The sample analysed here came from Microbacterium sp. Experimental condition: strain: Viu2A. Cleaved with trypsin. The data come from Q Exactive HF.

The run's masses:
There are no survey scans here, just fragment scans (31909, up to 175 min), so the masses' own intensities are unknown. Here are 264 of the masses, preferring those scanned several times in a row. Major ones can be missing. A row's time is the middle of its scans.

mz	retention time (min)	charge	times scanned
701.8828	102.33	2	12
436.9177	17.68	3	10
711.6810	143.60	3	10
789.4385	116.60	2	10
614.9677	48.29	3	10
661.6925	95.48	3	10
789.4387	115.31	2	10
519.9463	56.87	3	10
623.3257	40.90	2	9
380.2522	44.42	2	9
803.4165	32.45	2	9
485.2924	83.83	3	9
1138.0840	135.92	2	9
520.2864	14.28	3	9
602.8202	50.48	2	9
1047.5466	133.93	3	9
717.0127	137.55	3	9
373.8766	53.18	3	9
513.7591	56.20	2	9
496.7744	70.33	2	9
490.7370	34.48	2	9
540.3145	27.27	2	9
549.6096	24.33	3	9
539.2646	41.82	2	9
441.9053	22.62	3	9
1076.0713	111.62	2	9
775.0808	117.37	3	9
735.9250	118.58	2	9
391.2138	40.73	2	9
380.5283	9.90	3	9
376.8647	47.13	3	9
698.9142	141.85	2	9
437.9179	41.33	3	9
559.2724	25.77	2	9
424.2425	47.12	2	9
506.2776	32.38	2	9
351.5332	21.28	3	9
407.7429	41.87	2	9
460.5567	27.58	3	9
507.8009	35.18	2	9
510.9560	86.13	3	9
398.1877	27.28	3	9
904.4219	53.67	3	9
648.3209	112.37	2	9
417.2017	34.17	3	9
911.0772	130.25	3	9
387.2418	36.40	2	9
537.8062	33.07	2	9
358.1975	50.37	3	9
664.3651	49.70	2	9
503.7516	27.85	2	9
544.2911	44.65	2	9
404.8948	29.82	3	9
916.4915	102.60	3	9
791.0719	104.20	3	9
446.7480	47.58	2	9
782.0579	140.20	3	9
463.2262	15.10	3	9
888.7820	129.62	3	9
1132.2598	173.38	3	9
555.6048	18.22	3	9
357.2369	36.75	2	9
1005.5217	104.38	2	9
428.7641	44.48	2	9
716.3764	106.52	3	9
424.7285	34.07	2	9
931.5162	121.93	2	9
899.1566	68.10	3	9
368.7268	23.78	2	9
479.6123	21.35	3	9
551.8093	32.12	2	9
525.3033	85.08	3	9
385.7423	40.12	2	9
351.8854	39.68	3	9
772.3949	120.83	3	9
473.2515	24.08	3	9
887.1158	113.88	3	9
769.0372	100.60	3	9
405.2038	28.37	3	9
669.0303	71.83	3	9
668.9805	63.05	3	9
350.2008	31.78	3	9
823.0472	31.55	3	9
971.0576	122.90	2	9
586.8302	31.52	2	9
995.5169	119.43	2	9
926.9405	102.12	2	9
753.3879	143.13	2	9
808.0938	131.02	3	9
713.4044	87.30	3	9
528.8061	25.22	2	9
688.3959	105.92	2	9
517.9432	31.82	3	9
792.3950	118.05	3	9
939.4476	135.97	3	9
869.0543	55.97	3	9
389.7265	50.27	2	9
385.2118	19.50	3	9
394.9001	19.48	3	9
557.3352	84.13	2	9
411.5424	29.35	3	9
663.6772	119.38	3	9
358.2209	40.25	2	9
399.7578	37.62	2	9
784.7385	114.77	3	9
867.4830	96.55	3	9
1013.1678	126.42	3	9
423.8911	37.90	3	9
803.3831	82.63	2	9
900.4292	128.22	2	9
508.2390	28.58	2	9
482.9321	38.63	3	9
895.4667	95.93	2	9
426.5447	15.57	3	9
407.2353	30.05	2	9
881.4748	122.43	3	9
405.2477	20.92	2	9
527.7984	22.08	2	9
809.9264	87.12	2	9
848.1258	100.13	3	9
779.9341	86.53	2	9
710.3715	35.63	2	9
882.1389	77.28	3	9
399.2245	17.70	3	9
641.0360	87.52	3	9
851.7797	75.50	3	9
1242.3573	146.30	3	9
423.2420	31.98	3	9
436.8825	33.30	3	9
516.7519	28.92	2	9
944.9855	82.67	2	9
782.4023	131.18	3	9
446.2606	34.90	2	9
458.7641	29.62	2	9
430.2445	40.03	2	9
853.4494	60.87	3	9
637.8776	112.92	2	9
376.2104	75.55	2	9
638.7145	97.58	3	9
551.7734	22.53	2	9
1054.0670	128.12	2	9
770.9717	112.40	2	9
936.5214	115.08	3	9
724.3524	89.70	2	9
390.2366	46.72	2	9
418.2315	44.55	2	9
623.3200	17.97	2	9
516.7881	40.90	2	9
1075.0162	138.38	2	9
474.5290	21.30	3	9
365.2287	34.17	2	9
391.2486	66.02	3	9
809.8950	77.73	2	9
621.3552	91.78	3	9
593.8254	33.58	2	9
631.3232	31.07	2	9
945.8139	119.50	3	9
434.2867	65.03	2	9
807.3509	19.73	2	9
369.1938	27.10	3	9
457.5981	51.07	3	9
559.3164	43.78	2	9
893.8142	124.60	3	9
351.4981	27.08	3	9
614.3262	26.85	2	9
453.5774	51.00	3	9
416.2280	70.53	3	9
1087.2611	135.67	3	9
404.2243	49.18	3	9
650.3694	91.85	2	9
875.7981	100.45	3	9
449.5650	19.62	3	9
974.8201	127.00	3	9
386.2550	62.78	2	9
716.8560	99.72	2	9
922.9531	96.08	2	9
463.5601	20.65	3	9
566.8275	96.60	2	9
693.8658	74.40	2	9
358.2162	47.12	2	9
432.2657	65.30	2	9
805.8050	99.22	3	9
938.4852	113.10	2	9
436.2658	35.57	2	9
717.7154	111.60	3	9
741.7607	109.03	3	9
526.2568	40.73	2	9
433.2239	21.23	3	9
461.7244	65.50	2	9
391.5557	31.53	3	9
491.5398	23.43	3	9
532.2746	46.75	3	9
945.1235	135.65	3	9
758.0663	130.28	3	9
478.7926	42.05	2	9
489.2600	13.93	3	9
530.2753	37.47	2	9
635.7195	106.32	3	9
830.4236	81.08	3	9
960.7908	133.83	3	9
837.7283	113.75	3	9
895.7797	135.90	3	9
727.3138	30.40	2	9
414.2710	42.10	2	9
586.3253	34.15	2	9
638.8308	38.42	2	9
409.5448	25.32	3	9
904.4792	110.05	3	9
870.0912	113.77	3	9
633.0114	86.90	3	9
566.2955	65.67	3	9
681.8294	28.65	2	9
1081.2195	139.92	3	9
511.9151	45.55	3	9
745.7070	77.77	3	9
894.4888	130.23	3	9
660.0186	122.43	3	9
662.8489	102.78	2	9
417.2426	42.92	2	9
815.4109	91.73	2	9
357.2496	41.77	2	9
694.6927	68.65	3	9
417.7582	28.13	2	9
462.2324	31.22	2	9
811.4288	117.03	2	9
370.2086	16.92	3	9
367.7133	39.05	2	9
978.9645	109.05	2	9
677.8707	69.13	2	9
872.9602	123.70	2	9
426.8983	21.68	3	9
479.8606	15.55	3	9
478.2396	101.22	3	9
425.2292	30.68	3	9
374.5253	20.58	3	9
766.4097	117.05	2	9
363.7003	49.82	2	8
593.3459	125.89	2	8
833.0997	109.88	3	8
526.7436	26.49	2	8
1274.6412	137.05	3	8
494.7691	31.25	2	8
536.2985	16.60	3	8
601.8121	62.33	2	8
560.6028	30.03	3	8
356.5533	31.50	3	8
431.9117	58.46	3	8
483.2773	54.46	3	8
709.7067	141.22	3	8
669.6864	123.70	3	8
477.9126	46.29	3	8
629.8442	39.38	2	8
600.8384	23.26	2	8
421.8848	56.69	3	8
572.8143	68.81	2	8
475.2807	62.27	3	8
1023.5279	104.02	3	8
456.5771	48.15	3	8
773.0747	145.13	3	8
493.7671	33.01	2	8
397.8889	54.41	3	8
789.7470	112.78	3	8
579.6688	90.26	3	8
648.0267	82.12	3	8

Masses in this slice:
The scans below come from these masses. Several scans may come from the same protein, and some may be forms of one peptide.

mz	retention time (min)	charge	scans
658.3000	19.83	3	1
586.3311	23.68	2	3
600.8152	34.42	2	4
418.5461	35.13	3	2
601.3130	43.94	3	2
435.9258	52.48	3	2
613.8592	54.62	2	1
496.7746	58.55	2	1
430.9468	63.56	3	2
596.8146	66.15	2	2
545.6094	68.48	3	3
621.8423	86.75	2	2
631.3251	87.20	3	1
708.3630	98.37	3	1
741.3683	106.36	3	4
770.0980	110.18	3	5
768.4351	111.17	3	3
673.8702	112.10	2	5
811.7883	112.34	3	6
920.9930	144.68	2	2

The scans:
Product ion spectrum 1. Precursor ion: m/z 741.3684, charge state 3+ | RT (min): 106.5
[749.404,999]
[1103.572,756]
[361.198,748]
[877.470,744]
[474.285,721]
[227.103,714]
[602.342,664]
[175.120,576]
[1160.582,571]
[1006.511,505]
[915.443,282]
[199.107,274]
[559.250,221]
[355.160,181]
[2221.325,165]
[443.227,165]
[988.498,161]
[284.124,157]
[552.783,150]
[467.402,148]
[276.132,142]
Match: DKAQTLEEFGPEQFQLWR [almost certain, 99%]
From: Phosphoglyceromutase (NMQ05_13720, A0ACD4B3T7, Microbacterium maritypicum)
Peak labels: y_1 at 175.12 | b_2-NH3 at 227.10 | int GPE at 284.12 | int PEQ at 355.16 | y_2 at 361.20 | b_4 at 443.23 | y_3 at 474.29 | y_4 at 602.34 | y_5 at 749.40 | y_6 at 877.47 | b_8 at 915.44 | y_7-H2O at 988.50 | y_7 at 1006.51 | y_8 at 1103.57 | y_9 at 1160.58

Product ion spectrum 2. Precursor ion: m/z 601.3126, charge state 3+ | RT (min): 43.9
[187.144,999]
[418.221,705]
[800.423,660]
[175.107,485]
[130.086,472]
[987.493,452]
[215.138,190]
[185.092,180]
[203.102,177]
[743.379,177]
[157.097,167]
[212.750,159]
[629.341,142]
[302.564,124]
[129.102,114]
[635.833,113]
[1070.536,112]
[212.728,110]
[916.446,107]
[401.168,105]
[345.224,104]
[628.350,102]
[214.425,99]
Match: TTSEIKQDRPLDGWR [highly likely, 90%]
From: Uroporphyrinogen-III synthase (NMQ05_16295, A0ACD4B4N8, Microbacterium maritypicum)
Peak labels: a_2 at 175.11 | b_2-H2O at 185.09 | b_2 at 203.10 | b_4-H2O at 401.17 | y_3 at 418.22 | y_10(2+) at 635.83 | y_6 at 743.38 | y_13(2+) at 800.42

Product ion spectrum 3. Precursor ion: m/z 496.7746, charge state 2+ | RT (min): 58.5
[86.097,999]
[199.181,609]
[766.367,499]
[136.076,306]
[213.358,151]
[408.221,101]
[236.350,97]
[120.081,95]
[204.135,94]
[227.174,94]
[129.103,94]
Match: LLSGDVGFGK [highly likely, 90%]
From: Transcription-repair-coupling factor (mfd, A0AAD3ZZ97, Microbacterium maritypicum)
Peak labels: imm. L/I at 86.10 | imm. F at 120.08 | y_1-H2O at 129.10 | a_2 at 199.18 | y_2 at 204.14 | b_2 at 227.17 | y_4 at 408.22 | y_8 at 766.37

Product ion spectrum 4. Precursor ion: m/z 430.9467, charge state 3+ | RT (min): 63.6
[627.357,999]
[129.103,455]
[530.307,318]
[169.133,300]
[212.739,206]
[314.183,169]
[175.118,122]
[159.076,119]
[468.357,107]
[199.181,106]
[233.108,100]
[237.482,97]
Match: LLKLPVPVQQR [highly likely, 90%]
From: Chromosome partitioning protein ParB (parB, A0A4Y4B4S4, Microbacterium maritypicum)
Peak labels: b_3-H2O(2+) at 169.13 | y_1 at 175.12 | a_2 at 199.18 | y_5(2+) at 314.18 | b_4 at 468.36 | y_4 at 530.31 | y_5 at 627.36

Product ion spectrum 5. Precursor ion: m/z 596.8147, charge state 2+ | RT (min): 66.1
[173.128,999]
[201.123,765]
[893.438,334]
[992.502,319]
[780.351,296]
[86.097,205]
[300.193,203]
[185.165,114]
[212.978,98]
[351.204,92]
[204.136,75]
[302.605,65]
Match: SIVLNDEAFGK [almost certain, 99%]
From: Transglycosylase domain-containing protein (PWF71_13060, A0AAJ5V9S9, Microbacterium maritypicum)
Peak labels: imm. L/I at 86.10 | a_2 at 173.13 | b_2 at 201.12 | y_2 at 204.14 | b_3 at 300.19 | y_3 at 351.20 | y_7 at 780.35 | y_8 at 893.44 | y_9 at 992.50

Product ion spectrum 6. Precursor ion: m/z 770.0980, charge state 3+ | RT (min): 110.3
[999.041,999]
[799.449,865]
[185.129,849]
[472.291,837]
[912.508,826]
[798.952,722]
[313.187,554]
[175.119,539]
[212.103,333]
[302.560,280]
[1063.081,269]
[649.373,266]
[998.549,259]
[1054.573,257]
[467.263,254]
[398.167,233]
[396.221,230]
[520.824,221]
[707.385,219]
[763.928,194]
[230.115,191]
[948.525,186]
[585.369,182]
Match: AIQTANIALDAADRLWIPVTR [highly likely, 90%]
From: Phosphoglyceromutase (NMQ05_13720, A0ACD4B3T7, Microbacterium maritypicum)
Peak labels: y_1 at 175.12 | b_2 at 185.13 | int QT-H2O at 212.10 | int QT at 230.12 | b_3 at 313.19 | b_4-H2O at 396.22 | b_5-H2O at 467.26 | y_4 at 472.29 | y_8(2+) at 520.82 | y_5 at 585.37 | y_11(2+) at 649.37 | y_14(2+) at 798.95 | y_14(2+) M+1 at 799.45 | y_16(2+) at 912.51 | y_18(2+) at 998.55

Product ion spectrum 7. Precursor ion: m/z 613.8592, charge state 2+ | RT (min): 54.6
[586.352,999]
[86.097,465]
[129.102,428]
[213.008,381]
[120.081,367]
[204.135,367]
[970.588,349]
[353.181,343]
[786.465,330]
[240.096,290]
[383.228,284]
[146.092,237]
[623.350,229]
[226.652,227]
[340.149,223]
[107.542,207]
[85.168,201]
Match: QQLATVPSVVGK [highly likely, 90%]
From: Transglycosylase domain-containing protein (PWF71_13060, A0AAJ5V9S9, Microbacterium maritypicum)
Peak labels: imm. L/I at 86.10 | y_1-H2O at 129.10 | y_2 at 204.14 | b_2-NH3 at 240.10 | b_3-NH3 at 353.18 | int VPSV at 383.23 | y_6 at 586.35 | b_6-H2O at 623.35 | y_8 at 786.47 | y_10 at 970.59

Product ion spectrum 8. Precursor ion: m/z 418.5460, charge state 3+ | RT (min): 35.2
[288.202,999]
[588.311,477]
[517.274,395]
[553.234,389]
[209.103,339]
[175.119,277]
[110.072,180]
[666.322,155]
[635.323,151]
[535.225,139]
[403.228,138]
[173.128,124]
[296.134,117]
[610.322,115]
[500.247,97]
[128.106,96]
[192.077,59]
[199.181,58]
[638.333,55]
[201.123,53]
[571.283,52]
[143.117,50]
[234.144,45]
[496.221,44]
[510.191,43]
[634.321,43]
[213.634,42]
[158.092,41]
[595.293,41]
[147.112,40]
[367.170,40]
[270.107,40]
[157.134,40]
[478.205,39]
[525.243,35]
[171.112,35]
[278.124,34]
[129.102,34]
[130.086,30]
Match: GEHTAVAEAVGGR [highly likely, 85%]; else GEHTAVAAEVGGR [less likely, 5%]
Two adjacent residues could be the other way round.
From: ATP-binding protein (PWF71_16255, A0AAJ5VAT6, Microbacterium maritypicum)
Peak labels (best match): imm. H at 110.07 | y_1-NH3 at 158.09 | y_1 at 175.12 | a_3 at 296.13 | b_5-H2O at 478.21 | b_5 at 496.22 | y_6-NH3 at 571.28 | y_6 at 588.31 | b_6 at 595.29 | b_7 at 666.32

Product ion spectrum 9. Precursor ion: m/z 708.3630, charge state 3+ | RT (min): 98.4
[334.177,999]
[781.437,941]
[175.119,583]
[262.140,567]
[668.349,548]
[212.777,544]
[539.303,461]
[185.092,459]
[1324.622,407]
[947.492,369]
Match: ETADEDLLRDALLENLHR [about even, 60%]
From: Chromosome partitioning protein ParB (parB, A0A4Y4B4S4, Microbacterium maritypicum), if the peptide is right
Peak labels: y_1 at 175.12 | y_4 at 539.30 | y_5 at 668.35 | y_6 at 781.44 | b_12-H2O at 1324.62

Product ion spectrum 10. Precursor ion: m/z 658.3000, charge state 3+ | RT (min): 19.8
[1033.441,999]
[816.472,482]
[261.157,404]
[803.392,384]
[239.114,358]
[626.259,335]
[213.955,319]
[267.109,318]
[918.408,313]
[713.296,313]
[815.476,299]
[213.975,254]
Match: HEGSSGASKVDDIDQADGGK [highly likely, 90%]
From: DUF937 domain-containing protein (F6W70_12470, A0AAD3ZY35, Microbacterium maritypicum)
Peak labels: a_2 at 239.11 | y_3 at 261.16 | b_2 at 267.11 | b_7 at 626.26 | b_8 at 713.30 | y_8 at 803.39 | y_9 at 918.41 | y_10 at 1033.44

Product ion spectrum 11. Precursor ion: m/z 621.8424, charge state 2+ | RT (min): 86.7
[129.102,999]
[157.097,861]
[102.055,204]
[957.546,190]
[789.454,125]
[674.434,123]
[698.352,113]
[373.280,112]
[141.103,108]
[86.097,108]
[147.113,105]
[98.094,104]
Match: GVEPADAMVLLK [almost certain, 99%]
From: 2-oxoisovalerate dehydrogenase subunit alpha (MLI01_12640, A0A4Y4B6F8, Microbacterium maritypicum)
Peak labels: imm. L/I at 86.10 | imm. E at 102.06 | a_2 at 129.10 | y_1 at 147.11 | b_2 at 157.10 | y_3 at 373.28 | y_6 at 674.43 | y_7 at 789.45 | y_9 at 957.55

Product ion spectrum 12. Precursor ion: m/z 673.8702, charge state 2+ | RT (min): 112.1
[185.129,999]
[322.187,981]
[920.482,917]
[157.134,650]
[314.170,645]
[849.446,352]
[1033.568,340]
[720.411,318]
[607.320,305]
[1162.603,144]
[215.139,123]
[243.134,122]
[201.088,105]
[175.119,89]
Match: ALEIAELAVDFR [almost certain, 99%]
From: adenosine deaminase (add1, A0A4Y4B7Y2, Microbacterium maritypicum)
Peak labels: a_2 at 157.13 | y_1 at 175.12 | b_2 at 185.13 | int AE at 201.09 | int LE-CO at 215.14 | int LE at 243.13 | b_3 at 314.17 | y_2 at 322.19 | y_5 at 607.32 | y_6 at 720.41 | y_7 at 849.45 | y_8 at 920.48 | y_9 at 1033.57 | y_10 at 1162.60

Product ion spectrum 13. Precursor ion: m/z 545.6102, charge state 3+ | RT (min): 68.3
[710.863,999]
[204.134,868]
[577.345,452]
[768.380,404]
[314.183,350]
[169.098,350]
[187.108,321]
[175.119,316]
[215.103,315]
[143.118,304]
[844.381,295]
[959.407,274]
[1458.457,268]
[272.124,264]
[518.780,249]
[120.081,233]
Match: VDGISRDEADAFALR [highly likely, 90%]
From: Putative beta-ketoadipyl-CoA thiolase (MLI01_12680, A0A4Y4B8Z9, Microbacterium maritypicum)
Peak labels: imm. F at 120.08 | y_1 at 175.12 | a_2 at 187.11 | b_2 at 215.10 | b_3 at 272.12 | y_5 at 577.35 | y_13(2+) at 710.86 | y_14(2+) at 768.38

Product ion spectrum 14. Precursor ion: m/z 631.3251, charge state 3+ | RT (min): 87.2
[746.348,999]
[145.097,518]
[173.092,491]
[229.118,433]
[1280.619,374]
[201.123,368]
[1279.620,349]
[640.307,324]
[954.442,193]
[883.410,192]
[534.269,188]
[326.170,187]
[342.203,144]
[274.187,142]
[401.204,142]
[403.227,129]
Match: TAIDLVPLDAHPMDEVR [almost certain, 98%]
From: Citrate synthase (F6W70_01640, A0AAD3ZYN8, Microbacterium maritypicum)
Peak labels: a_2 at 145.10 | b_2 at 173.09 | int ID-CO at 201.12 | int ID at 229.12 | y_2 at 274.19 | int PLD at 326.17 | int IDL at 342.20 | b_4 at 401.20 | y_3 at 403.23 | int PLDAH at 534.27 | y_11(2+) at 640.31 | y_6 at 746.35 | y_7 at 883.41 | y_8 at 954.44 | y_11 at 1279.62 | y_11 M+1 at 1280.62

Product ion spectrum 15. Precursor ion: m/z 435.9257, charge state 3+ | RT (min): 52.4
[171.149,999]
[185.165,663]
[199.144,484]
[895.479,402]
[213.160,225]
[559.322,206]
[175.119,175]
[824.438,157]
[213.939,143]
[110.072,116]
Match: VVVIAAGHGLVDR [highly likely, 90%]
From: Transcription-repair-coupling factor (mfd, A0AAD3ZZ97, Microbacterium maritypicum)
Peak labels: imm. H at 110.07 | a_2 at 171.15 | y_1 at 175.12 | int VI-CO at 185.17 | b_2 at 199.14 | int VI at 213.16 | y_5 at 559.32 | y_8 at 824.44 | y_9 at 895.48

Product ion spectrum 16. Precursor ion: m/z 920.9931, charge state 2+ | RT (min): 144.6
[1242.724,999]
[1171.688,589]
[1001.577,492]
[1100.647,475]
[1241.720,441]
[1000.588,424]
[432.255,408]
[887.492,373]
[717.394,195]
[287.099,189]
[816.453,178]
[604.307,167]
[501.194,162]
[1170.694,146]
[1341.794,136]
Match: VDGNDVAAVLAVLGDAVSR [almost certain, 99%]
From: 2-oxoisovalerate dehydrogenase subunit alpha (MLI01_12640, A0A4Y4B6F8, Microbacterium maritypicum)
Peak labels: int DGN at 287.10 | y_4 at 432.26 | b_5 at 501.19 | y_6 at 604.31 | y_7 at 717.39 | y_8 at 816.45 | y_9 at 887.49 | y_10 at 1000.59 | y_12 at 1170.69 | y_13 at 1241.72

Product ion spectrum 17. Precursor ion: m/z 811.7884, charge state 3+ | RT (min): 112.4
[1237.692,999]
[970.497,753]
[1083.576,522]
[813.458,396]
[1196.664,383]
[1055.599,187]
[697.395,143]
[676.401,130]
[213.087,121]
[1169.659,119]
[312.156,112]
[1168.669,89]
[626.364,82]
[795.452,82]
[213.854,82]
Match: RGGELLAESGILPDVLHTSLLSR [highly likely, 90%]
From: Phosphoglyceromutase (NMQ05_13720, A0ACD4B3T7, Microbacterium maritypicum)
Peak labels: int PD at 213.09 | int PDV at 312.16 | b_6 at 626.36 | y_6 at 676.40 | b_7 at 697.40 | y_7-H2O at 795.45 | y_7 at 813.46 | b_10 at 970.50 | b_11 at 1083.58 | a_12 at 1168.67 | b_12 at 1196.66 | y_11 at 1237.69

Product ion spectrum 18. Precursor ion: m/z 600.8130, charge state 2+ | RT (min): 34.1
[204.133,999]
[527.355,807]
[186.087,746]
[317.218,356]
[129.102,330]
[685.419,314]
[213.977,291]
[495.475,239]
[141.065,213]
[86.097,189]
Match: ANTNDGTPLIGK [highly likely, 90%]
From: Transglycosylase domain-containing protein (PWF71_13060, A0AAJ5V9S9, Microbacterium maritypicum)
Peak labels: imm. L/I at 86.10 | y_1-H2O at 129.10 | b_2 at 186.09 | y_2 at 204.13 | y_3 at 317.22 | y_5 at 527.36 | y_7 at 685.42

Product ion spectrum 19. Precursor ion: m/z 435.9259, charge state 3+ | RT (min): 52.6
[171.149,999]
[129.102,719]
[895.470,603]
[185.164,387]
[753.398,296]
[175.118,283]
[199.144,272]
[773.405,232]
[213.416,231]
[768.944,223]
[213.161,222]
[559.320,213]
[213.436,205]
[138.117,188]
Same precursor as scan 15 and at about the same time. The peaks in common include that scan's b_2, y_1, y_5 and y_9.
Match: VVVIAAGHGLVDR [highly likely, 90%]
From: Transcription-repair-coupling factor (mfd, A0AAD3ZZ97, Microbacterium maritypicum)
Peak labels: a_2 at 171.15 | y_1 at 175.12 | int VI-CO at 185.16 | b_2 at 199.14 | int VI at 213.16 | y_5 at 559.32 | y_7 at 753.40 | y_9 at 895.47

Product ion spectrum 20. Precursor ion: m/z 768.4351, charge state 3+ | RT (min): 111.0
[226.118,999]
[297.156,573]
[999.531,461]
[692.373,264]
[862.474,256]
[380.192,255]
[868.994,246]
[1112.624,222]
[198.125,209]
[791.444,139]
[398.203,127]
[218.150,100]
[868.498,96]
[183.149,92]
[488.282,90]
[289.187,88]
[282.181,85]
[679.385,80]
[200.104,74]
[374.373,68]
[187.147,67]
Match: VAPQATPLATQLLHAVGFAQAAK [highly likely, 90%]
From: 2-oxoisovalerate dehydrogenase subunit alpha (MLI01_12640, A0A4Y4B6F8, Microbacterium maritypicum)
Peak labels: y_2 at 218.15 | int PLA at 282.18 | y_3 at 289.19 | int APQ at 297.16 | int PQAT at 398.20 | y_5 at 488.28 | y_20(3+) at 679.39 | y_7 at 692.37 | y_8 at 791.44 | y_9 at 862.47 | y_17(2+) at 868.50 | y_10 at 999.53 | y_11 at 1112.62

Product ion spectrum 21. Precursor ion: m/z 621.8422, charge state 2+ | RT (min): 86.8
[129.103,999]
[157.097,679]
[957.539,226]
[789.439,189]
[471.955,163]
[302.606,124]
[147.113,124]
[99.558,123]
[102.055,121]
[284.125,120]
Same precursor as scan 11 and at about the same time. Recurring here: scan 11's b_2, y_1, y_7 and y_9.
Match: GVEPADAMVLLK [highly likely, 90%]
From: 2-oxoisovalerate dehydrogenase subunit alpha (MLI01_12640, A0A4Y4B6F8, Microbacterium maritypicum)
Peak labels: imm. E at 102.06 | a_2 at 129.10 | y_1 at 147.11 | b_2 at 157.10 | int PAD at 284.13 | y_7 at 789.44 | y_9 at 957.54

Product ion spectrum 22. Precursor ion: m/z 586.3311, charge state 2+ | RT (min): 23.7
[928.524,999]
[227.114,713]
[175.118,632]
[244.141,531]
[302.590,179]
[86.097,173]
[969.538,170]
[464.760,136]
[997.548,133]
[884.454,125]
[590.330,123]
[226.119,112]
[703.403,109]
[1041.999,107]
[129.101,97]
Match: SRPQISNTIR [almost certain, 99%]
From: Chromosome partitioning protein ParB (parB, A0A4Y4B4S4, Microbacterium maritypicum)
Peak labels: imm. L/I at 86.10 | y_1 at 175.12 | int PQ at 226.12 | b_2-NH3 at 227.11 | b_2 at 244.14 | y_8(2+) at 464.76 | y_5 at 590.33 | y_6 at 703.40 | b_8 at 884.45 | y_8 at 928.52 | b_9 at 997.55

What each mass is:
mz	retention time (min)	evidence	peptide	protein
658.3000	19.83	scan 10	HEGSSGASKVDDIDQADGGK	DUF937 domain-containing protein (A0AAD3ZY35)
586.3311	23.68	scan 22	SRPQISNTIR	parB
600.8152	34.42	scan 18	ANTNDGTPLIGK	Transglycosylase domain-containing protein (A0AAJ5V9S9)
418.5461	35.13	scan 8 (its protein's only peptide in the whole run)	GEHTAVAEAVGGR	ATP-binding protein (A0AAJ5VAT6) (rests on one peptide)
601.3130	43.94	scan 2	TTSEIKQDRPLDGWR	Uroporphyrinogen-III synthase (A0ACD4B4N8)
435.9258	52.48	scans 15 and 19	VVVIAAGHGLVDR	mfd
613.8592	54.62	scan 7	QQLATVPSVVGK	Transglycosylase domain-containing protein (A0AAJ5V9S9)
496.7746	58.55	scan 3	LLSGDVGFGK	mfd
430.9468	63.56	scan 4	LLKLPVPVQQR	parB
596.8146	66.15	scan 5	SIVLNDEAFGK	Transglycosylase domain-containing protein (A0AAJ5V9S9)
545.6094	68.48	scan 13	VDGISRDEADAFALR	Putative beta-ketoadipyl-CoA thiolase (A0A4Y4B8Z9)
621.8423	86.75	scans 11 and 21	GVEPADAMVLLK	2-oxoisovalerate dehydrogenase subunit alpha (A0A4Y4B6F8)
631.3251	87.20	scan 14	TAIDLVPLDAHPMDEVR	Citrate synthase (A0AAD3ZYN8)
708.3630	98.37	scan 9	ETADEDLLRDALLENLHR (uncertain)	parB, if the peptide is right
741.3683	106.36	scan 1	DKAQTLEEFGPEQFQLWR	Phosphoglyceromutase (A0ACD4B3T7)
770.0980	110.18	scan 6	AIQTANIALDAADRLWIPVTR	Phosphoglyceromutase (A0ACD4B3T7)
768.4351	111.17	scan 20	VAPQATPLATQLLHAVGFAQAAK	2-oxoisovalerate dehydrogenase subunit alpha (A0A4Y4B6F8)
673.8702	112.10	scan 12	ALEIAELAVDFR	add1
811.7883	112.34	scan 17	RGGELLAESGILPDVLHTSLLSR	Phosphoglyceromutase (A0ACD4B3T7)
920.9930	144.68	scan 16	VDGNDVAAVLAVLGDAVSR	2-oxoisovalerate dehydrogenase subunit alpha (A0A4Y4B6F8)

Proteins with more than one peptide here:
- Scans 1, 6 and 17: 3 peptides of Phosphoglyceromutase (NMQ05_13720, A0ACD4B3T7, Microbacterium maritypicum). These scans cover residues 41-84 and 100-117 of its 249 residues.
- Scans 3, 15 and 19: 2 peptides of Transcription-repair-coupling factor (mfd, A0AAD3ZZ97, Microbacterium maritypicum). These scans cover residues 407-419 and 659-668 of its 1191 residues.
- Scans 4 and 22: 2 peptides of Chromosome partitioning protein ParB (parB, A0A4Y4B4S4, Microbacterium maritypicum). These scans cover residues 186-206 of its 323 residues. Scan 9 may belong here too.
- Scans 5, 7 and 18: 3 peptides of Transglycosylase domain-containing protein (PWF71_13060, A0AAJ5V9S9, Microbacterium maritypicum). These scans cover residues 343-353, 638-649 and 726-737 of its 854 residues.
- Scans 11, 16, 20 and 21: 3 peptides of 2-oxoisovalerate dehydrogenase subunit alpha (MLI01_12640, A0A4Y4B6F8, Microbacterium maritypicum). These scans cover residues 102-113, 127-149 and 223-241 of its 372 residues.